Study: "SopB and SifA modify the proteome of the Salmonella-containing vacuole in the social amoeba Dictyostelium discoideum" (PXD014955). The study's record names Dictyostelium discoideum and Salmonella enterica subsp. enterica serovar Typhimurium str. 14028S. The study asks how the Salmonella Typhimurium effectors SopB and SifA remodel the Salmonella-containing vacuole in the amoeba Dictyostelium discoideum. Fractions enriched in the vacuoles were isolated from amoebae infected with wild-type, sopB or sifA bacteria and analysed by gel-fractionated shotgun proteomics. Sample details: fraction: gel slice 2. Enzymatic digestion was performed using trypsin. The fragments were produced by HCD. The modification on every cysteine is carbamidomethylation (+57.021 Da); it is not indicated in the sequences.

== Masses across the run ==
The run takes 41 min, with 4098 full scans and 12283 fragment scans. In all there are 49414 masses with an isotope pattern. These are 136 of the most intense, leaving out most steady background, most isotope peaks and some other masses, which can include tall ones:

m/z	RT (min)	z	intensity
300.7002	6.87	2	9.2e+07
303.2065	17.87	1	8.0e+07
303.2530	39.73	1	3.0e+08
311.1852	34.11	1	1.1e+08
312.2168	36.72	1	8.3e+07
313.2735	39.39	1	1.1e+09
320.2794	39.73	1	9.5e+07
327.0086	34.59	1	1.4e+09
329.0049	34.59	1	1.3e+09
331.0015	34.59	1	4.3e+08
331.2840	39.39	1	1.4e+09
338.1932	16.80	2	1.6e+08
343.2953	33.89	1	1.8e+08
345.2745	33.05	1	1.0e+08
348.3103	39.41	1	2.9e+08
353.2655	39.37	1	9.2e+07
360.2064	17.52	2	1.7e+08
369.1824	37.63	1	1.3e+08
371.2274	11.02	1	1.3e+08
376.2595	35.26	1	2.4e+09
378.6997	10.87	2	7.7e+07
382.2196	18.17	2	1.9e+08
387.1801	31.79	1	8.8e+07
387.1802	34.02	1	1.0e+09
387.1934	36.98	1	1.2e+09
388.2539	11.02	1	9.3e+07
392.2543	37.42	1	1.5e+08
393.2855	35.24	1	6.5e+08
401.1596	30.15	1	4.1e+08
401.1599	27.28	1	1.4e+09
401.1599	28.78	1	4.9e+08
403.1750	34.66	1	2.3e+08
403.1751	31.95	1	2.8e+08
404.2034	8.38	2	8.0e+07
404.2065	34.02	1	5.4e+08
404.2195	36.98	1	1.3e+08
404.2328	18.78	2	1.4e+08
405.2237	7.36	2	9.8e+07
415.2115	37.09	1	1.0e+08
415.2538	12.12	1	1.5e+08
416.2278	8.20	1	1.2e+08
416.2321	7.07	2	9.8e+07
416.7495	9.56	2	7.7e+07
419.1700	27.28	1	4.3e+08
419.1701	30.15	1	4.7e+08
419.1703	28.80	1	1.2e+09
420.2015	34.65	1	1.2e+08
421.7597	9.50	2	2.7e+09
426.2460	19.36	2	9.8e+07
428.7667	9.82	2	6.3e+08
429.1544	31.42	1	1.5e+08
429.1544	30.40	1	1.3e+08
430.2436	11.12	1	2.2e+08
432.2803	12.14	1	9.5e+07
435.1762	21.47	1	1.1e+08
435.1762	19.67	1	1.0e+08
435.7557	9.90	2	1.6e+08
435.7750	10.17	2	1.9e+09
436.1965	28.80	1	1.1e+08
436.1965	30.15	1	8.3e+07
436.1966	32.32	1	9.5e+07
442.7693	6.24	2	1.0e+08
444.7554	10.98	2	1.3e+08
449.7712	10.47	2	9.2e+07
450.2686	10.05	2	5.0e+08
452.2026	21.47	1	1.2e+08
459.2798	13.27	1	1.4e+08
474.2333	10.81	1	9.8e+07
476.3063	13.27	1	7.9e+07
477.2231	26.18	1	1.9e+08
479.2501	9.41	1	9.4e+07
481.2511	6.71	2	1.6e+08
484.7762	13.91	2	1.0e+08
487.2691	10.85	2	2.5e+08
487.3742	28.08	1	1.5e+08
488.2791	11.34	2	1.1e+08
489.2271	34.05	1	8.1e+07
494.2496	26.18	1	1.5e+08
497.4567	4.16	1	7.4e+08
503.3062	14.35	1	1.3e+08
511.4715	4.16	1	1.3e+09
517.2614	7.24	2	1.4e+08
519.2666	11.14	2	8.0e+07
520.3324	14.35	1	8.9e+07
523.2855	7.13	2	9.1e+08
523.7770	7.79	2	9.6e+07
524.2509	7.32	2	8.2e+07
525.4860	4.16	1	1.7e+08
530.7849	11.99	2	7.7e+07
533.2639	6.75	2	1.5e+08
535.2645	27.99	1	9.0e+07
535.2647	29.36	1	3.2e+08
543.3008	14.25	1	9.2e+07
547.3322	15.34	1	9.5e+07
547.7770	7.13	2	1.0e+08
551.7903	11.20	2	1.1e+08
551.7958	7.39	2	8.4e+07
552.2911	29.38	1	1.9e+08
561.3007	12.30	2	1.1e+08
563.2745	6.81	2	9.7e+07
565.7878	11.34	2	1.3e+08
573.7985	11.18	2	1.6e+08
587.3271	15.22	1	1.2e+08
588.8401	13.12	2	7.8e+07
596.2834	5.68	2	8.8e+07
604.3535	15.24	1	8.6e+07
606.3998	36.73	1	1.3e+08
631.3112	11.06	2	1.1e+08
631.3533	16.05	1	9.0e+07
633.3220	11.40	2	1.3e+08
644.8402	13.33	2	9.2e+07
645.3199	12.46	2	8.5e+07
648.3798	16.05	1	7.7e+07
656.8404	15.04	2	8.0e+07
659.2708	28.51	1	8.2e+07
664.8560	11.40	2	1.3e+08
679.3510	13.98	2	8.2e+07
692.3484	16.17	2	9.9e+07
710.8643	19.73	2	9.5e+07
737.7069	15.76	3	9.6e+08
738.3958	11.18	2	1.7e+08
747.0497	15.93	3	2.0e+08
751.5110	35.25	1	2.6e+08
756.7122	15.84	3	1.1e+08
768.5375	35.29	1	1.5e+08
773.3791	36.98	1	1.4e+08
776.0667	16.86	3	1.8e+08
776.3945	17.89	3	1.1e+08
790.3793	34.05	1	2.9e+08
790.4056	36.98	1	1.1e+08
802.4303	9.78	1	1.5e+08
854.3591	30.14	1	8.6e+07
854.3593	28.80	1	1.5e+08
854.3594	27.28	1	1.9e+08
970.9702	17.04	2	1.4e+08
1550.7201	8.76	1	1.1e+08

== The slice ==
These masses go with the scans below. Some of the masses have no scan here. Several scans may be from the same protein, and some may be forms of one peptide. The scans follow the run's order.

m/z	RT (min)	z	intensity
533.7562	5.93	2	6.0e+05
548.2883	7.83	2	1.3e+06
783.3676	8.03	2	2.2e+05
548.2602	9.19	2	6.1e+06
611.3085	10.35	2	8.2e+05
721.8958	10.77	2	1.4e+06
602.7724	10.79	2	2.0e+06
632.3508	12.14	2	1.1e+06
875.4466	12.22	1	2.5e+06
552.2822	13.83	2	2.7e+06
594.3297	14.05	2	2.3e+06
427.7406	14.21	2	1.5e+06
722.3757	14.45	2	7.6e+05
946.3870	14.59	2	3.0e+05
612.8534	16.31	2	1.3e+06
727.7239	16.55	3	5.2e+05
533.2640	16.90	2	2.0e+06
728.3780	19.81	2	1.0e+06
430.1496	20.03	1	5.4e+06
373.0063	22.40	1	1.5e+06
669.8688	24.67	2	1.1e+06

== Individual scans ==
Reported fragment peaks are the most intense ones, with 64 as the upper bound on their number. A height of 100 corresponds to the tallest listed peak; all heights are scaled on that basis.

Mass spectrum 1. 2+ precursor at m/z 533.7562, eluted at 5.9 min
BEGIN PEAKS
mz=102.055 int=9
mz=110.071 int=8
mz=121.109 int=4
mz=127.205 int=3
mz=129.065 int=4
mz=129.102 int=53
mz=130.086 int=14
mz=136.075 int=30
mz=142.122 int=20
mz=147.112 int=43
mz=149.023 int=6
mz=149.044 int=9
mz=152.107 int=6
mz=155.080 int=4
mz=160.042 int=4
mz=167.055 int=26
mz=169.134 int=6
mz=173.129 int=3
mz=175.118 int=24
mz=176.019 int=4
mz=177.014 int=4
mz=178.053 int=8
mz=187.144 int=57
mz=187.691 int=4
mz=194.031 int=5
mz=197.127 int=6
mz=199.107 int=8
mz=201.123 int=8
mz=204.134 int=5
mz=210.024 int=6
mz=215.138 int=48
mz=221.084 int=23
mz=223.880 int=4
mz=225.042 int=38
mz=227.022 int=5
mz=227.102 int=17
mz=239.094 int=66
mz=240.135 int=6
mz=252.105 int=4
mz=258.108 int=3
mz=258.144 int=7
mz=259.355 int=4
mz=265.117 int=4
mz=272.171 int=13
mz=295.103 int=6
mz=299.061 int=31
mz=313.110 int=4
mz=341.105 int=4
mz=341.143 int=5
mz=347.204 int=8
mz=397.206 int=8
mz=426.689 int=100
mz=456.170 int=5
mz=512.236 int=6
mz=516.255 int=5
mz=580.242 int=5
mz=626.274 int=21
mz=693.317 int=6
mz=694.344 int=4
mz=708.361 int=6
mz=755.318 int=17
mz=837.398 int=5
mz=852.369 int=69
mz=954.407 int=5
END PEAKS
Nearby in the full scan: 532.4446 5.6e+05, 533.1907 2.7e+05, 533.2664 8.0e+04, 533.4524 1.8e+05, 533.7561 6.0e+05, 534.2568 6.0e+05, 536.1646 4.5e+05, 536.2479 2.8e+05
What each peak is: 147.11 -> y1 +K, 397.21 -> y3 +SY, 512.24 -> y4 +D, 626.27 -> y5 +N, 755.32 -> y6 +E, 852.37 -> y7 +P, 426.69 -> y7^2+, 215.14 -> b2 +IT, 129.10 -> y1-H2O, 130.09 -> y1-NH3, 197.13 -> b2-H2O, 187.14 -> a2, 199.11 -> int TP, 227.10 -> int PE, 341.14 -> int PEN, 456.17 -> int PEND, 102.06 -> imm. E, 136.08 -> imm. Y
Interpretation: ITPENDSYK
Posterior probability: 99%
From: Uncharacterized protein (DDB_G0273287, Q556V6)

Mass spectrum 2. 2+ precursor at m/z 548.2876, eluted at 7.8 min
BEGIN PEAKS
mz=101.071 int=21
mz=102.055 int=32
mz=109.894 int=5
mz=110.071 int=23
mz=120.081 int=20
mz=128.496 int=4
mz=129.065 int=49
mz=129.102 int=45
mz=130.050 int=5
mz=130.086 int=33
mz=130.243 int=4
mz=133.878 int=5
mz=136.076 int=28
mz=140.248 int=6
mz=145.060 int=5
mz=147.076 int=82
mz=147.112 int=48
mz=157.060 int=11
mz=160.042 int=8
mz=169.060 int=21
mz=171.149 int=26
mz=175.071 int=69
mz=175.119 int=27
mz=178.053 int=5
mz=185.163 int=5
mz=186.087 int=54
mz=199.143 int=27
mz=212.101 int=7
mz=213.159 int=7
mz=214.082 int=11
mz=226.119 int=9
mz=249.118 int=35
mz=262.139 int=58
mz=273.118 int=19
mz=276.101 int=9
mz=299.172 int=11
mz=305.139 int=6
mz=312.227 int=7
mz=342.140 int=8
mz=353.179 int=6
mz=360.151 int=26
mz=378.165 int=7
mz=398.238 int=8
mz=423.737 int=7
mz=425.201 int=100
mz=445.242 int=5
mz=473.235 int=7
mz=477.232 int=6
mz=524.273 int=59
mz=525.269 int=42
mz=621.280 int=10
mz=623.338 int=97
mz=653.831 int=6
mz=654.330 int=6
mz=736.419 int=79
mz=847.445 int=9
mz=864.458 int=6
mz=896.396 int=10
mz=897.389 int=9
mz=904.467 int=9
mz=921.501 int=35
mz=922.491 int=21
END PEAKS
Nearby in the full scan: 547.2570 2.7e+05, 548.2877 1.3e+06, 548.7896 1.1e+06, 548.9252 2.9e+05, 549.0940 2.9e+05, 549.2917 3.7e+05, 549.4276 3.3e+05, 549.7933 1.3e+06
What each peak is: 147.11 -> y1 +K, 262.14 -> y2 +D, 425.20 -> y3 +Y, 524.27 -> y4 +V, 623.34 -> y5 +V, 736.42 -> y6 +I, 921.50 -> y8 +GQ, 175.07 -> b2 +SS, 360.15 -> b4 +GQ, 473.24 -> b5 +I, 129.10 -> y1-H2O, 130.09 -> y1-NH3, 847.45 -> y7-NH3, 423.74 -> y7-H2O^2+, 904.47 -> y8-NH3, 157.06 -> b2-H2O, 214.08 -> b3-H2O, 342.14 -> b4-H2O, 147.08 -> a2, 445.24 -> a5, 145.06 -> int SG, 171.15 -> int VV-CO, 185.16 -> int IV-CO, 186.09 -> int GQ, 199.14 -> int VV, 213.16 -> int IV, 273.12 -> int SGQ, 299.17 -> int GQI, 312.23 -> int IVV, 378.17 -> int VYD, 398.24 -> int GQIV, 477.23 -> int VVYD, 101.07 -> imm. Q, 136.08 -> imm. Y
Interpretation: SSGQIVVYDK
Posterior probability: 99%
From: Comitin (comA, Q03380)

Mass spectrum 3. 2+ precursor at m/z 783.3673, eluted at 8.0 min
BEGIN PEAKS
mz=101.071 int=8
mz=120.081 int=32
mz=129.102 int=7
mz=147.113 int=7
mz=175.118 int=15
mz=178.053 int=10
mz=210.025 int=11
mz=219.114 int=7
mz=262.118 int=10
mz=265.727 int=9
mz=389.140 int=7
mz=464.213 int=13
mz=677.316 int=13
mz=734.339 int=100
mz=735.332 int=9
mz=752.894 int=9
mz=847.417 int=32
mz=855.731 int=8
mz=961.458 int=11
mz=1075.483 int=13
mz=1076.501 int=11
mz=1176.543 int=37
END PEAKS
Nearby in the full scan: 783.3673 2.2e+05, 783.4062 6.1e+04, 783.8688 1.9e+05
What each peak is: 175.12 -> y1 +R, 464.21 -> y4 +SSD, 677.32 -> y7 +GGV, 734.34 -> y8 +G, 847.42 -> y9 +L, 961.46 -> y10 +N, 1176.54 -> y12 +TN, 262.12 -> b2 +FN, 101.07 -> imm. Q, 120.08 -> imm. F
Interpretation: FNQTNNLGGGVSSDR
Posterior probability: 99%
From: SAC domain-containing protein (DDB_G0279397, Q54X05)

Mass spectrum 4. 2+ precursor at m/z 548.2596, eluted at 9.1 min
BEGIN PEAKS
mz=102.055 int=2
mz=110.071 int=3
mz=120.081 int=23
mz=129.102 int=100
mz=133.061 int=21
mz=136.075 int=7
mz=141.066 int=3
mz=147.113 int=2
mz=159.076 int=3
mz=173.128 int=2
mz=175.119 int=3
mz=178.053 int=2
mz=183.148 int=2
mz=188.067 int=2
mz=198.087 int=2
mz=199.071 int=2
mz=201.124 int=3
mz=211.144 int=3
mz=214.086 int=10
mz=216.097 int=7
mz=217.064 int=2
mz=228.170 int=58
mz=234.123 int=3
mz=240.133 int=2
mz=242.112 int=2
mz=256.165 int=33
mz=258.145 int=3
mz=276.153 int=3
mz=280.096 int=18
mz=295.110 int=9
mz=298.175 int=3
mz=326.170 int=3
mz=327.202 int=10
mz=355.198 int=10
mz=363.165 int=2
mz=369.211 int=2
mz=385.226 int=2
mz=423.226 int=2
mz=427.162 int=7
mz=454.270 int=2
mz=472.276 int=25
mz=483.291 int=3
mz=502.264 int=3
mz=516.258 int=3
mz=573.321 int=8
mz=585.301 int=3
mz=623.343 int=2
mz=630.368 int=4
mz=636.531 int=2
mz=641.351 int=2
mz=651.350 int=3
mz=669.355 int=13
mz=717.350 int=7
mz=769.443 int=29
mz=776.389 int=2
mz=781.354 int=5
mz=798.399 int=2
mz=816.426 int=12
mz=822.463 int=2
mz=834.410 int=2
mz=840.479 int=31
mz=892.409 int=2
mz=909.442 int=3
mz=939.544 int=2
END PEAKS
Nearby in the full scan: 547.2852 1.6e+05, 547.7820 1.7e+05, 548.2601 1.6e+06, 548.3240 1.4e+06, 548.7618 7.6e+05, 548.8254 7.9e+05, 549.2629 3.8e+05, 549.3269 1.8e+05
What each peak is: 133.06 -> y1 +N, 280.10 -> y2 +M[+15.9949], 427.16 -> y3 +F, 781.35 -> y7, 909.44 -> y8 +K, 669.36 -> b7, 816.43 -> b8 +F, 216.10 -> y2-CH4SO, 363.17 -> y3-CH4SO, 717.35 -> y7-CH4SO, 651.35 -> b7-H2O, 159.08 -> a2, 516.26 -> p-CH4SO^2+, 240.13 -> int SGL-H2O, 242.11 -> int PSG, 258.15 -> int SGL, 355.20 -> int EKP, 502.26 -> int PSGLF, 102.06 -> imm. E, 120.08 -> imm. F
Interpretation: GEKPSGLFM[+15.9949]N
Posterior probability: 99%
From: Uncharacterized protein (DDB_G0275243, Q554H6)

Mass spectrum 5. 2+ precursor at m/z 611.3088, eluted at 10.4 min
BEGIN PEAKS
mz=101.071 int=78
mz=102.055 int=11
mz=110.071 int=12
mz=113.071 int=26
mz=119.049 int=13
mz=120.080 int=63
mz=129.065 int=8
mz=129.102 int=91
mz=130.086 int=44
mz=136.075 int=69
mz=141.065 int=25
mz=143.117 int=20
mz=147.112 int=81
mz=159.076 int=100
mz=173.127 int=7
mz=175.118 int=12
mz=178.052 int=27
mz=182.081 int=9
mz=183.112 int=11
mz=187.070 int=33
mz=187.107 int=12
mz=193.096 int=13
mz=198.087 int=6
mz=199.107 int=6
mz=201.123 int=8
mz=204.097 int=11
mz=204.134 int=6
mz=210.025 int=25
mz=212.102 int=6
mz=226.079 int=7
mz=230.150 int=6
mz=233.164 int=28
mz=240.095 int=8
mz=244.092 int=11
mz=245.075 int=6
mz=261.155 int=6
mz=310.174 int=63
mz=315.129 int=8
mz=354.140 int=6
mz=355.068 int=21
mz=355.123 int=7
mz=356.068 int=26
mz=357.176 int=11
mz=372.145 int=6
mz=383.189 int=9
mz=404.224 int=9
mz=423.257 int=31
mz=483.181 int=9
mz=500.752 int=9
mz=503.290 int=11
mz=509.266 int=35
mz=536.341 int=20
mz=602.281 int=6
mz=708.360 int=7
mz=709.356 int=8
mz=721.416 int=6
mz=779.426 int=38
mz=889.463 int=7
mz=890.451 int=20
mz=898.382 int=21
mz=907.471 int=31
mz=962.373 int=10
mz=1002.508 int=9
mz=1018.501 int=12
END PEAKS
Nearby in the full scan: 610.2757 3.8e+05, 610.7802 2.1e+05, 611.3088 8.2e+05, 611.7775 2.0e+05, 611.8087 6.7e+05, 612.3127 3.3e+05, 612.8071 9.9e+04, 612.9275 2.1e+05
What each peak is: 147.11 -> y1 +K, 310.17 -> y2 +Y, 423.26 -> y3 +L, 536.34 -> y4 +L, 779.43 -> y6 +NE, 187.07 -> b2 +DA, 315.13 -> b3 +Q, 129.10 -> y1-H2O, 130.09 -> y1-NH3, 890.45 -> y7-NH3, 509.27 -> y8-H2O^2+, 159.08 -> a2, 226.08 -> int NE-H2O, 244.09 -> int NE, 357.18 -> int NEL, 101.07 -> imm. Q, 102.06 -> imm. E, 136.08 -> imm. Y
Interpretation: DAQQNELLYK
Posterior probability: 98%
From: DUF814 family protein (DDB_G0289583, Q54HA7)

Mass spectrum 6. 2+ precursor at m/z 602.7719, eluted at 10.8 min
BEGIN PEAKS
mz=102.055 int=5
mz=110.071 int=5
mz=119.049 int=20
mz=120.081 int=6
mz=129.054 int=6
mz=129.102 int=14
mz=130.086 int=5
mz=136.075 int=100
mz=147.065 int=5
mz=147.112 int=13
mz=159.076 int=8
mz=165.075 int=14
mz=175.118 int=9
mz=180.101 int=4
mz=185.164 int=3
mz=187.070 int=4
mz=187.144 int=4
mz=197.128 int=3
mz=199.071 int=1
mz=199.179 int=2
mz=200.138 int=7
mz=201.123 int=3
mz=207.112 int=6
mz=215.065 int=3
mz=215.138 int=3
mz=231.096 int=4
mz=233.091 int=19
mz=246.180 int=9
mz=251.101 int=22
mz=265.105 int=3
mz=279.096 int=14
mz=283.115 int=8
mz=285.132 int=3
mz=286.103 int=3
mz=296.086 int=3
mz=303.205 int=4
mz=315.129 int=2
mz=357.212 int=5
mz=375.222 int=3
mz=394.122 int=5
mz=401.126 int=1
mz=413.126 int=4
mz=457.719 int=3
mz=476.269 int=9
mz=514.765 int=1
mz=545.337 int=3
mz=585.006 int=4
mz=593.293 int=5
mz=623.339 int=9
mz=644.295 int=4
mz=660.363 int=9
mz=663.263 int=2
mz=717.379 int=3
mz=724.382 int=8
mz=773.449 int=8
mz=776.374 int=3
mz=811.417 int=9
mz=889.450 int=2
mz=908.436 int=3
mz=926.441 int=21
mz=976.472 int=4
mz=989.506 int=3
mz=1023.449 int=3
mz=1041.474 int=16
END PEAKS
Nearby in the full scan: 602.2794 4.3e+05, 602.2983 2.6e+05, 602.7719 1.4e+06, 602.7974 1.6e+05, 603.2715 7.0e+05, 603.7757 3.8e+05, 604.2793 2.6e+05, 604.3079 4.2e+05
What each peak is: 147.11 -> y1 +K, 246.18 -> y2 +V, 375.22 -> y3 +E, 476.27 -> y4 +T, 623.34 -> y5 +F, 724.38 -> y6 +T, 811.42 -> y7 +S, 926.44 -> y8 +D, 1041.47 -> y9 +D, 279.10 -> b2 +YD, 394.12 -> b3 +D, 129.10 -> y1-H2O, 130.09 -> y1-NH3, 357.21 -> y3-H2O, 908.44 -> y8-H2O, 1023.45 -> y9-H2O, 251.10 -> a2, 231.10 -> int TE, 102.06 -> imm. E, 120.08 -> imm. F, 136.08 -> imm. Y
Interpretation: YDDSTFTEVK
Posterior probability: 99%
From: Ubiquitin hydrolase B (ubpB, O96612)

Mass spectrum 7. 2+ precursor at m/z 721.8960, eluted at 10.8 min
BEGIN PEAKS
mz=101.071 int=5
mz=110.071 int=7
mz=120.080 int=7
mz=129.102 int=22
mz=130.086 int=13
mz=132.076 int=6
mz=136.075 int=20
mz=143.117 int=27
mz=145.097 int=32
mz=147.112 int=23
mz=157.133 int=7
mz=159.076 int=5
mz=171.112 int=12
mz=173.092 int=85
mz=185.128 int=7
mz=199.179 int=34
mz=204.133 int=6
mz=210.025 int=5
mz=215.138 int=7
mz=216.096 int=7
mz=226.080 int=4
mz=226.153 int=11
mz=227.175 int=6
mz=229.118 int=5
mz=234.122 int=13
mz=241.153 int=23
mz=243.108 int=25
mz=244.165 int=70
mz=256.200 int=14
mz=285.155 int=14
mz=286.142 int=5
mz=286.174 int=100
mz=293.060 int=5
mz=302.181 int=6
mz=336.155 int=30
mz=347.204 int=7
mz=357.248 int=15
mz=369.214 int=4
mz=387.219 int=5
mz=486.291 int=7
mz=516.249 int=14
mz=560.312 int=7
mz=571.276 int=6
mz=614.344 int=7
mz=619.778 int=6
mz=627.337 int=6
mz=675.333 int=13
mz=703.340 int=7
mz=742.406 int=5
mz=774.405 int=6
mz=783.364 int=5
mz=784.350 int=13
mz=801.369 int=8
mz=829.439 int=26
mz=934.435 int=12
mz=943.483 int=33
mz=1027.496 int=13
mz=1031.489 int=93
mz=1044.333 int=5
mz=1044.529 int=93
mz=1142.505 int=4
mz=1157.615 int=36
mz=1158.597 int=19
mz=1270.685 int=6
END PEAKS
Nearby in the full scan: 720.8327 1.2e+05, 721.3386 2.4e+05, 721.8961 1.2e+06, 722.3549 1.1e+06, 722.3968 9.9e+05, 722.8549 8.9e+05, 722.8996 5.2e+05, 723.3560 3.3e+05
What each peak is: 147.11 -> y1 +K, 244.17 -> y2 +P, 357.25 -> y3 +L, 486.29 -> y4 +E, 742.41 -> y6 +QQ, 943.48 -> y8 +NS, 1044.53 -> y9 +T, 1157.62 -> y10 +I, 1270.69 -> y11 +I, 173.09 -> b2 +TA, 286.17 -> b3 +I, 614.34 -> b6 +ITN, 829.44 -> b8 +SQ, 129.10 -> y1-H2O, 130.09 -> y1-NH3, 226.15 -> y2-H2O, 1027.50 -> y9-NH3, 627.34 -> y11-NH3^2+, 145.10 -> a2, 157.13 -> int AI-CO, 185.13 -> int AI, 199.18 -> int II-CO, 215.14 -> int IT, 216.10 -> int TN, 227.18 -> int II, 101.07 -> imm. Q
Interpretation: TAIITNSQQELPK
Posterior probability: 99%
From: Ubiquitin hydrolase B (ubpB, O96612)

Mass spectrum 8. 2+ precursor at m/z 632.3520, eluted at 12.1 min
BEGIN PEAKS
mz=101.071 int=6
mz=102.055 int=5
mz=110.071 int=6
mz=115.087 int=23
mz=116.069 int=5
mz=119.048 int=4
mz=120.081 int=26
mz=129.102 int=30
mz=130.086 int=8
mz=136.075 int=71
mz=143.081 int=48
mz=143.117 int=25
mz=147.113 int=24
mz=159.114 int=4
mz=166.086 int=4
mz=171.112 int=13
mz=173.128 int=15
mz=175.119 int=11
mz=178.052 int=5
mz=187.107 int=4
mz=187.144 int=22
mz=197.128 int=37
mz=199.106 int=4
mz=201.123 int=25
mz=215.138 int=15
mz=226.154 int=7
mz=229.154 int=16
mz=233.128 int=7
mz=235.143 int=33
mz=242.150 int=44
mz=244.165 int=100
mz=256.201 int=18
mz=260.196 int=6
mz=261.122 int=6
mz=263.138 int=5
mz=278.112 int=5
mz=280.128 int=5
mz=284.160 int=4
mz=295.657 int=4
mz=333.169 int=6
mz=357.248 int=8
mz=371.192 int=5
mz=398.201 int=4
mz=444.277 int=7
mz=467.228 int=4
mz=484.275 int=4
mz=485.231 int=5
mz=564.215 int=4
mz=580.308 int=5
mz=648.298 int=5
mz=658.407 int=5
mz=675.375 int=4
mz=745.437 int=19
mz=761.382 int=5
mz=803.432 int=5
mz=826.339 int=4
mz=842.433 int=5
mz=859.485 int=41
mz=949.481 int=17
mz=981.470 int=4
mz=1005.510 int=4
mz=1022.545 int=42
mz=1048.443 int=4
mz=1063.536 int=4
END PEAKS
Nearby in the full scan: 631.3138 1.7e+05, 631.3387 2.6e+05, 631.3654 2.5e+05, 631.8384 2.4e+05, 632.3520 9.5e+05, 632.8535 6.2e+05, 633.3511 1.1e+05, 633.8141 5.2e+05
What each peak is: 147.11 -> y1 +K, 244.17 -> y2 +P, 357.25 -> y3 +I, 444.28 -> y4 +S, 658.41 -> y6 +TL, 745.44 -> y7 +S, 859.49 -> y8 +N, 1022.55 -> y9 +Y, 143.08 -> b2 +AA, 242.15 -> b3 +V, 129.10 -> y1-H2O, 130.09 -> y1-NH3, 226.15 -> y2-H2O, 1005.51 -> y9-NH3, 115.09 -> a2, 143.12 -> int AV-CO, 171.11 -> int AV, 173.13 -> int LS-CO, 187.14 -> int TL-CO, 197.13 -> int TL-H2O, 201.12 -> int LS, 215.14 -> int TL, 235.14 -> int VY-CO, 263.14 -> int VY, 278.11 -> int YN, 136.08 -> imm. Y
Interpretation: AAVYNSTLSIPK
Posterior probability: 99%
From: ABC transporter A family member 2 (abcA2, Q8T6J5)

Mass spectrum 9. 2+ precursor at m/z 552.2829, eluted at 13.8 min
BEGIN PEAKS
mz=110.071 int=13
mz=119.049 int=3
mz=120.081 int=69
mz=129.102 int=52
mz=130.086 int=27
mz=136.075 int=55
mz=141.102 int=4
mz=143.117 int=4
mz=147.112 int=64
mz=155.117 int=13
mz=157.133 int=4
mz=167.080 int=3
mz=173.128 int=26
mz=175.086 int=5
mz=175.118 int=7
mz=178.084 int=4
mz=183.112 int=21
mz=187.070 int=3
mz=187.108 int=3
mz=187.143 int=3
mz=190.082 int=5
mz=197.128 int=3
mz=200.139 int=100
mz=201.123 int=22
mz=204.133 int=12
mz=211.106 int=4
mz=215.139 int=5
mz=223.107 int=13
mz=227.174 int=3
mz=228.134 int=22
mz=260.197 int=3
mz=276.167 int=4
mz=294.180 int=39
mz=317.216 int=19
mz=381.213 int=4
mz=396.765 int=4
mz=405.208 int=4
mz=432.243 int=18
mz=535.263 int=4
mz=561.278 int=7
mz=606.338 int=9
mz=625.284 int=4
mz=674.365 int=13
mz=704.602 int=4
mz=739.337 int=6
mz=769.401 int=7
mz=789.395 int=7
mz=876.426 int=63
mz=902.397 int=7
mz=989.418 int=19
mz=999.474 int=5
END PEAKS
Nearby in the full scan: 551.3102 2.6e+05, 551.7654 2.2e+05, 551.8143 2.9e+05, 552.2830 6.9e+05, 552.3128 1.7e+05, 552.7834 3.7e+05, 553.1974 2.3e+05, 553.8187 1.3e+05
What each peak is: 147.11 -> y1 +K, 204.13 -> y2 +G, 317.22 -> y3 +L, 432.24 -> y4 +D, 674.37 -> y6 +LE, 789.40 -> y7 +D, 876.43 -> y8 +S, 228.13 -> b2 +NL, 129.10 -> y1-H2O, 130.09 -> y1-NH3, 187.11 -> y2-NH3, 211.11 -> b2-NH3, 200.14 -> a2, 173.13 -> int LS-CO, 183.11 -> int LS-H2O, 201.12 -> int LS
Interpretation: NLSDLEDLGK
Posterior probability: 99%
From: Ubiquitin hydrolase B (ubpB, O96612)

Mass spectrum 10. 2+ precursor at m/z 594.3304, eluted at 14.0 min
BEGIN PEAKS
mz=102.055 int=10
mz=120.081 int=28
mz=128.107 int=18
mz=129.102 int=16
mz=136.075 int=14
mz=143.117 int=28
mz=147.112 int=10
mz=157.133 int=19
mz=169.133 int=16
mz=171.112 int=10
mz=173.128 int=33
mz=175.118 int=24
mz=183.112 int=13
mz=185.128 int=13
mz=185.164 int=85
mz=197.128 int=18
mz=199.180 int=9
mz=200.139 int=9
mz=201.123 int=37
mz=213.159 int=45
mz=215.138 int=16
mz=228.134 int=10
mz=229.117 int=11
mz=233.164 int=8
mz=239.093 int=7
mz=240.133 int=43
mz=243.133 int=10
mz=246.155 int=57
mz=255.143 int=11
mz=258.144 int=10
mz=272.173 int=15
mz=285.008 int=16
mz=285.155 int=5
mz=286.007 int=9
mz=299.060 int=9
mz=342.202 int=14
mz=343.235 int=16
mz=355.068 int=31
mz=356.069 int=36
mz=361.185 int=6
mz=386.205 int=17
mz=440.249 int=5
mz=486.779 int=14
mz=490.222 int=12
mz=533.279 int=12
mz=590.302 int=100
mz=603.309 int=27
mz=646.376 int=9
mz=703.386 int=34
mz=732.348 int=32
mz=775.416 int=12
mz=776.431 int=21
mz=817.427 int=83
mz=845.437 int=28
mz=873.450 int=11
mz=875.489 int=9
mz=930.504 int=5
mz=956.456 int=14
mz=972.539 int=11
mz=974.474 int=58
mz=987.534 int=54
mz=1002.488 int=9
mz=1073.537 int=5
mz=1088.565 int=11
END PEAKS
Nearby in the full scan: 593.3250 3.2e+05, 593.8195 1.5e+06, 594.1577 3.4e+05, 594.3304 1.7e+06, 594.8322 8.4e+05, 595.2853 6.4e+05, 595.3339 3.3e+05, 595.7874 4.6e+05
What each peak is: 175.12 -> y1 +R, 272.17 -> y2 +P, 533.28 -> y4 +FN, 590.30 -> y5 +G, 703.39 -> y6 +I, 817.43 -> y7 +N, 930.50 -> y8 +I, 987.53 -> y9 +G, 201.12 -> b2 +VT, 258.14 -> b3 +G, 255.14 -> y2-NH3, 183.11 -> b2-H2O, 240.13 -> b3-H2O, 173.13 -> a2, 285.16 -> int GIN, 386.21 -> int TGIN, 120.08 -> imm. F
Interpretation: VTGINIGFNPR
Posterior probability: 99%
From: EGF-like domain-containing protein (DDB_G0272364, Q55A32)

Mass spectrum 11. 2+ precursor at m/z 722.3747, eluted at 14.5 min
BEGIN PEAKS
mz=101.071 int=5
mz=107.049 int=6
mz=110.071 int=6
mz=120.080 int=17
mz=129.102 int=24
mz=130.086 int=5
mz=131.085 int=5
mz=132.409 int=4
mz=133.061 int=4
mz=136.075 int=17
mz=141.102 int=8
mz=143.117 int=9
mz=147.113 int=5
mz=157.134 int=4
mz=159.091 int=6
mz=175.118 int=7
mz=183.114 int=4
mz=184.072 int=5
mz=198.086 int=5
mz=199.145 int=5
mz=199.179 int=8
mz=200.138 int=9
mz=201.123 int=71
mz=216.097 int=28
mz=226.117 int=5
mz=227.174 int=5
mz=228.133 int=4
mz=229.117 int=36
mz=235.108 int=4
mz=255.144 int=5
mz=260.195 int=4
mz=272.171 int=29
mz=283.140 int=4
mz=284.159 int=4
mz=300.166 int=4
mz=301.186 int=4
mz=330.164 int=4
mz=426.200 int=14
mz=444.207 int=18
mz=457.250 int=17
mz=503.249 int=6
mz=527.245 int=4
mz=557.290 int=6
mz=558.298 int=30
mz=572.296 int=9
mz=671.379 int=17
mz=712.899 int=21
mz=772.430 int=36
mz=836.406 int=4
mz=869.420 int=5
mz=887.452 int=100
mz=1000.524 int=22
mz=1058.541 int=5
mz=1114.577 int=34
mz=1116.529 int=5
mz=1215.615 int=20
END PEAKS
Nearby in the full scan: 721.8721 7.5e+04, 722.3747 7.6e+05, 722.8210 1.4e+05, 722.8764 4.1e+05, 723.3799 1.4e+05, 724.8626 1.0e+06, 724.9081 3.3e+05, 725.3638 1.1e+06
What each peak is: 175.12 -> y1 +R, 272.17 -> y2 +P, 457.25 -> y4 +GQ, 558.30 -> y5 +T, 671.38 -> y6 +L, 772.43 -> y7 +T, 887.45 -> y8 +D, 1114.58 -> y10 +NI, 1215.62 -> y11 +T, 229.12 -> b2 +DI, 330.16 -> b3 +T, 444.21 -> b4 +N, 557.29 -> b5 +I, 255.14 -> y2-NH3, 426.20 -> b4-H2O, 869.42 -> b8-NH3, 201.12 -> a2, 198.09 -> int TN-H2O, 200.14 -> int NI-CO, 216.10 -> int TN, 226.12 -> int QP, 228.13 -> int NI, 283.14 -> int GQP, 101.07 -> imm. Q
Interpretation: DITNIDTLTGQPR
Posterior probability: 99%
From: DUF814 family protein (DDB_G0289583, Q54HA7)

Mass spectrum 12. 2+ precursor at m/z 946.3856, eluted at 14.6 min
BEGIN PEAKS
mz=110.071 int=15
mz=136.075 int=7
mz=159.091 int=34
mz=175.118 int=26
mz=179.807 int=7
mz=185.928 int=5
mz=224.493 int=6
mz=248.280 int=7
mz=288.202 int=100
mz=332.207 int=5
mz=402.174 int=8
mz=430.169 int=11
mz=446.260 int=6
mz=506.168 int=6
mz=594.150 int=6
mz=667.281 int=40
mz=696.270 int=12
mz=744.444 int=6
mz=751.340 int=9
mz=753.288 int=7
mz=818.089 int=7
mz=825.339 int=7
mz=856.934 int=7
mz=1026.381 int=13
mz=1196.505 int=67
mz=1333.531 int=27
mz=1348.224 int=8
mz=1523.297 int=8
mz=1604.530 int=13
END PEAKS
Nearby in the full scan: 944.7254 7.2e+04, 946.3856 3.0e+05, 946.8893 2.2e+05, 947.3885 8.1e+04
What each peak is: 175.12 -> y1 +R, 288.20 -> y2 +I, 751.34 -> y6, 1026.38 -> y8 +CD, 1196.51 -> y10 +GL, 667.28 -> y11^2+ +H, 430.17 -> b3 +[+42.0106]-SNW, 696.27 -> b5 +EH, 753.29 -> b6 +G, 402.17 -> a3, 110.07 -> imm. H, 159.09 -> imm. W
Interpretation: [+42.0106]-SNWEHGLCDCTSDIR
Posterior probability: 99%
From: Uncharacterized protein (DDB_G0275243, Q554H6)

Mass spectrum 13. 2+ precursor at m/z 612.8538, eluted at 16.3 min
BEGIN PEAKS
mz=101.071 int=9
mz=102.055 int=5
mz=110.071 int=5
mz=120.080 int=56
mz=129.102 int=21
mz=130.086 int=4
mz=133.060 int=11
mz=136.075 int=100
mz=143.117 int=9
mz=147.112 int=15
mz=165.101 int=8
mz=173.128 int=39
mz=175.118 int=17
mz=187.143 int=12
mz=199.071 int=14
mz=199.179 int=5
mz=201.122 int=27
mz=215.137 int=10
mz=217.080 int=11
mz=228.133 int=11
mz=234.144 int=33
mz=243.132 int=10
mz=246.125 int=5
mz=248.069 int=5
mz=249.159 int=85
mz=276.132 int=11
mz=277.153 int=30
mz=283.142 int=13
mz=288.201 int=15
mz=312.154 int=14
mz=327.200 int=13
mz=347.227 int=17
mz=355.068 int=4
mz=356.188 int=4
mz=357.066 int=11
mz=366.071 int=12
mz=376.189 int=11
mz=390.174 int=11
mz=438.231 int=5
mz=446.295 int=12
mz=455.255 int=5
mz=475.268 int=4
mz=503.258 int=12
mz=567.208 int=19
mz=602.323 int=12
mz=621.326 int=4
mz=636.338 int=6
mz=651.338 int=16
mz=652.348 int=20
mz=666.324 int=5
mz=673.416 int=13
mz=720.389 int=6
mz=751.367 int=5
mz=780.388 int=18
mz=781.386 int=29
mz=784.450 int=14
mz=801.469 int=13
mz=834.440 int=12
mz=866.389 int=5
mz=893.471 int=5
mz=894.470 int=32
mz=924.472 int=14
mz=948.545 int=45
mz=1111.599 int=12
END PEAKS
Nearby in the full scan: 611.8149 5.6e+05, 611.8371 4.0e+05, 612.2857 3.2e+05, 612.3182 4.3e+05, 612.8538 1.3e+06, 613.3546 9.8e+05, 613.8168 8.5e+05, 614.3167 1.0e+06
What each peak is: 147.11 -> y1 +K, 234.14 -> y2 +S, 347.23 -> y3 +I, 446.30 -> y4 +V, 673.42 -> y6 +NL, 948.55 -> y8 +FQ, 1111.60 -> y9 +Y, 277.15 -> b2 +IY, 666.32 -> b5 +FQN, 129.10 -> y1-H2O, 130.09 -> y1-NH3, 784.45 -> y7-NH3, 249.16 -> a2, 173.13 -> int IS-CO, 201.12 -> int IS, 228.13 -> int NL, 276.13 -> int FQ, 327.20 -> int NLV, 356.19 -> int QNL, 390.17 -> int FQN, 455.26 -> int QNLV, 503.26 -> int FQNL, 101.07 -> imm. Q, 120.08 -> imm. F, 136.08 -> imm. Y
Interpretation: IYFQNLVISK
Posterior probability: 99%
From: EGF-like domain-containing protein (DDB_G0272364, Q55A32)

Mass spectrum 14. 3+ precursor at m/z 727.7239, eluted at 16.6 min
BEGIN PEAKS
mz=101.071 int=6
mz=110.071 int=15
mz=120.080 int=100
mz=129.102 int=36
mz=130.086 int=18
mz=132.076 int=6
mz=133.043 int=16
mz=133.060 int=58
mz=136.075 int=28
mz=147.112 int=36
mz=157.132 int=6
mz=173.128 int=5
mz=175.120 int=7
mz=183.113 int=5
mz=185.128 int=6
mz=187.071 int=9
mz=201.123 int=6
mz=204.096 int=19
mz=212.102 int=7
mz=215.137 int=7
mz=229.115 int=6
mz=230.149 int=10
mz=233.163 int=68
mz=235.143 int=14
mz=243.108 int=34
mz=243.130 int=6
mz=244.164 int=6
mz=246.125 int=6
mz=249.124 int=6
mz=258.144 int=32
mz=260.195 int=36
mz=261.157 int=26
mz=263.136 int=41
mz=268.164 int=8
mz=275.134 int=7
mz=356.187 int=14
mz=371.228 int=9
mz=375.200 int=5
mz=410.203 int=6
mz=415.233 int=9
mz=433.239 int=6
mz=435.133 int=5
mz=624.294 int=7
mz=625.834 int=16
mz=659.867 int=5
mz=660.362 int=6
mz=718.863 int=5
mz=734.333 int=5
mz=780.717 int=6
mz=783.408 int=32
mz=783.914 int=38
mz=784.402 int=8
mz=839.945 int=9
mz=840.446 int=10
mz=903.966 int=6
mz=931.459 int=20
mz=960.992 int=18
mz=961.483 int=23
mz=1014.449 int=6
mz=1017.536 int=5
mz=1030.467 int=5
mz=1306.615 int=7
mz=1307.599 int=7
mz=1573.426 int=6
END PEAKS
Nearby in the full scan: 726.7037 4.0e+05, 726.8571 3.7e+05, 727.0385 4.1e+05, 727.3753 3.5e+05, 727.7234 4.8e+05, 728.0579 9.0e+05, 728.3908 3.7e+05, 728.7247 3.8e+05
What each peak is: 147.11 -> y1 +K, 260.20 -> y2 +I, 625.83 -> y11^2+, 783.41 -> y14^2+ +LSD, 839.95 -> y15^2+ +I, 960.99 -> y17^2+ +NQ, 1017.54 -> y18^2+ +I, 261.16 -> b2 +FI, 375.20 -> b3 +N, 903.97 -> b16^2+, 961.48 -> b17^2+ +D, 129.10 -> y1-H2O, 130.09 -> y1-NH3, 233.16 -> a2, 173.13 -> int LS-CO, 183.11 -> int LS-H2O, 201.12 -> int LS, 229.12 -> int DI, 243.11 -> int NQ, 356.19 -> int INQ, 101.07 -> imm. Q, 120.08 -> imm. F, 136.08 -> imm. Y, 783.91 -> y14^2+ iso1, 840.45 -> y15^2+ iso1
Interpretation: FINQILSDGRPTYLSTDIK
Posterior probability: 95%
From: EGF-like domain-containing protein (DDB_G0272364, Q55A32)

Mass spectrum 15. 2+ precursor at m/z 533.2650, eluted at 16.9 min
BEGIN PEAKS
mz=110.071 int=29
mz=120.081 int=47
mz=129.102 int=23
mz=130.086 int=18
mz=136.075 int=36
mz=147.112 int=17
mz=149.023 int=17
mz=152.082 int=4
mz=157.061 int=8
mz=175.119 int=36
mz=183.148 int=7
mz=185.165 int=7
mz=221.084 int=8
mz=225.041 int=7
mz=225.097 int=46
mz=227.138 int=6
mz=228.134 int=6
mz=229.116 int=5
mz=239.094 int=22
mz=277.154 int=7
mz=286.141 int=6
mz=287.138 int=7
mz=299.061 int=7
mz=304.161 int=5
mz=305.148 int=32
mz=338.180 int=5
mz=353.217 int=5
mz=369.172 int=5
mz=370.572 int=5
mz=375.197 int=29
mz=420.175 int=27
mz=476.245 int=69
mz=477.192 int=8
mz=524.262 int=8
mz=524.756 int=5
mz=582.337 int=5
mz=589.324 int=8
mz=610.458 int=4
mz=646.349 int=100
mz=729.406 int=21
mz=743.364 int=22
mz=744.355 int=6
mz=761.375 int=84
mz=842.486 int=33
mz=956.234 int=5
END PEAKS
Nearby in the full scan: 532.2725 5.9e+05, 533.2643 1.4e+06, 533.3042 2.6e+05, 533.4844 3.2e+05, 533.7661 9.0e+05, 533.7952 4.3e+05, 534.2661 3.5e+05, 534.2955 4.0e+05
What each peak is: no assignments
Interpretation: none found

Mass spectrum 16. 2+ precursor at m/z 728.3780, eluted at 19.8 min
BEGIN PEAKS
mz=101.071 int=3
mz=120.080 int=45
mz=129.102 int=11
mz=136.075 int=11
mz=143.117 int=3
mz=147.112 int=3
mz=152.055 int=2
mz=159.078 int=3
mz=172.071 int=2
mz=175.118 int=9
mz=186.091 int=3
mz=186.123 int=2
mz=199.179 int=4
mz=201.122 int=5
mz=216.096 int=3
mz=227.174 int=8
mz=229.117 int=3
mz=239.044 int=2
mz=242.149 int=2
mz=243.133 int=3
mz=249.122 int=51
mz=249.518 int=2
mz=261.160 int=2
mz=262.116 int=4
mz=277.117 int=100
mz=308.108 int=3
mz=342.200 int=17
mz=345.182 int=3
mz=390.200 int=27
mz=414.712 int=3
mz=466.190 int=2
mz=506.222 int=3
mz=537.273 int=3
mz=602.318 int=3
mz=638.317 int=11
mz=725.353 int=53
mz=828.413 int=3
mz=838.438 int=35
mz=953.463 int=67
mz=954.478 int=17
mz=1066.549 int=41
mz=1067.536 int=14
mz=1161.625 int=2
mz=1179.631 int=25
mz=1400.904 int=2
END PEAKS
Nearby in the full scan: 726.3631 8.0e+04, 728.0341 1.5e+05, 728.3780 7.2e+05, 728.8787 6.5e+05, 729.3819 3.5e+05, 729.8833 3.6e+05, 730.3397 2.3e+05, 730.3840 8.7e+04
What each peak is: 175.12 -> y1 +R, 537.27 -> y4 +NTF, 638.32 -> y5 +T, 725.35 -> y6 +S, 838.44 -> y7 +I, 953.46 -> y8 +D, 1066.55 -> y9 +L, 1179.63 -> y10 +L, 277.12 -> b2 +FE, 390.20 -> b3 +L, 1161.63 -> y10-H2O, 249.12 -> a2, 199.18 -> int LL-CO, 201.12 -> int IS, 216.10 -> int TN, 227.17 -> int LL, 229.12 -> int LD, 243.13 -> int EL, 342.20 -> int LLD, 120.08 -> imm. F
Interpretation: FELLDISTNTFR
Posterior probability: 99%
From: EGF-like domain-containing protein (DDB_G0272364, Q55A32)

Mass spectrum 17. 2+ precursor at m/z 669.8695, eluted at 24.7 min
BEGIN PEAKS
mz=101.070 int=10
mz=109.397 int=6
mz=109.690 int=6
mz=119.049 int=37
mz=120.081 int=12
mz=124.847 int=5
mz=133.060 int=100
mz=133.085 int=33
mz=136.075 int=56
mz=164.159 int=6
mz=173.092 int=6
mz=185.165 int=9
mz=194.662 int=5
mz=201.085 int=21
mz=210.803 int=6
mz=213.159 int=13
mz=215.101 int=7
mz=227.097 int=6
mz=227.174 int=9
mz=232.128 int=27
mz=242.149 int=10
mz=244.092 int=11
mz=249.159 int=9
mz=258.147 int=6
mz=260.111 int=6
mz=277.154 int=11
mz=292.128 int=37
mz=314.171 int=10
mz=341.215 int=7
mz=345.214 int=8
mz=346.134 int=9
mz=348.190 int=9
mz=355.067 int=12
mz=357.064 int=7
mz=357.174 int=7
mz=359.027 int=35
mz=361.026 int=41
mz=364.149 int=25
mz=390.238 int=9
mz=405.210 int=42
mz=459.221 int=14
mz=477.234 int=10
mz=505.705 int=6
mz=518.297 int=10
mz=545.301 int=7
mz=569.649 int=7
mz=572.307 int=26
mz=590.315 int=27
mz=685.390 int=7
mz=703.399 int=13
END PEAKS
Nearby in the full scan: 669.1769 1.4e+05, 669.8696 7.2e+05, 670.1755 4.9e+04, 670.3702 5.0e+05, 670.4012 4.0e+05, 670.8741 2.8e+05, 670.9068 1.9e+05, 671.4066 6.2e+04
What each peak is: 133.06 -> y1 +N, 232.13 -> y2 +V, 345.21 -> y3 +L, 201.09 -> b2 +EA, 364.15 -> b3 +Y, 477.23 -> b4 +L, 590.32 -> b5 +L, 703.40 -> b6 +L, 215.10 -> y2-NH3, 346.13 -> b3-H2O, 459.22 -> b4-H2O, 572.31 -> b5-H2O, 685.39 -> b6-H2O, 173.09 -> a2, 185.17 -> int LV-CO, 213.16 -> int LV, 227.17 -> int LL, 242.15 -> int QL, 249.16 -> int YL-CO, 277.15 -> int YL, 292.13 -> int YQ, 341.22 -> int QLV, 348.19 -> int AYL, 390.24 -> int YLL, 405.21 -> int LYQ, 518.30 -> int LLYQ, 101.07 -> imm. Q, 136.08 -> imm. Y
Interpretation: EAYLLLYQLVN
Posterior probability: 99%
From: Ubiquitin hydrolase B (ubpB, O96612)

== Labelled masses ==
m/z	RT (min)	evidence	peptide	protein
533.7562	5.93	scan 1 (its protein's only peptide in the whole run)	ITPENDSYK	Uncharacterized protein (Q556V6) (rests on one peptide)
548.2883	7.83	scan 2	SSGQIVVYDK	comA
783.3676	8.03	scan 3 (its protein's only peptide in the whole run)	FNQTNNLGGGVSSDR	SAC domain-containing protein (Q54X05) (rests on one peptide)
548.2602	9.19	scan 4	GEKPSGLFM[+15.9949]N	Uncharacterized protein (Q554H6)
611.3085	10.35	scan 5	DAQQNELLYK	DUF814 family protein (Q54HA7)
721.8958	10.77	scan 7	TAIITNSQQELPK	ubpB
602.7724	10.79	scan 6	YDDSTFTEVK	ubpB
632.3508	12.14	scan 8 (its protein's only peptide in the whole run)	AAVYNSTLSIPK	abcA2 (rests on one peptide)
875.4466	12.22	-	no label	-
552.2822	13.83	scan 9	NLSDLEDLGK	ubpB
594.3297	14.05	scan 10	VTGINIGFNPR	EGF-like domain-containing protein (Q55A32)
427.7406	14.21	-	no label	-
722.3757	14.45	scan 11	DITNIDTLTGQPR	DUF814 family protein (Q54HA7)
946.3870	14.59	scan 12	[+42.0106]-SNWEHGLCDCTSDIR	Uncharacterized protein (Q554H6)
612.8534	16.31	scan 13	IYFQNLVISK	EGF-like domain-containing protein (Q55A32)
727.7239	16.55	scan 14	FINQILSDGRPTYLSTDIK	EGF-like domain-containing protein (Q55A32)
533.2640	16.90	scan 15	no label	-
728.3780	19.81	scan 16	FELLDISTNTFR	EGF-like domain-containing protein (Q55A32)
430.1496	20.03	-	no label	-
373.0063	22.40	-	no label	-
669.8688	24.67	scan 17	EAYLLLYQLVN	ubpB

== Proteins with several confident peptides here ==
- Scans 4 and 12: 2 peptides of Uncharacterized protein (DDB_G0275243, Q554H6). These scans cover residues 2-16 and 100-109 of its 109 residues.
- Scans 5 and 11: 2 peptides of DUF814 family protein (DDB_G0289583, Q54HA7). These scans cover residues 577-586 and 1089-1101 of its 1268 residues.
- Scans 6, 7, 9 and 17: 4 peptides of Ubiquitin hydrolase B (ubpB, O96612). These scans cover residues 49-58, 254-266, 424-433 and 441-451 of its 451 residues.
- Scans 10, 13, 14 and 16: 4 peptides of EGF-like domain-containing protein (DDB_G0272364, Q55A32). These scans cover residues 100-109, 416-438 and 1188-1206 of its 1293 residues.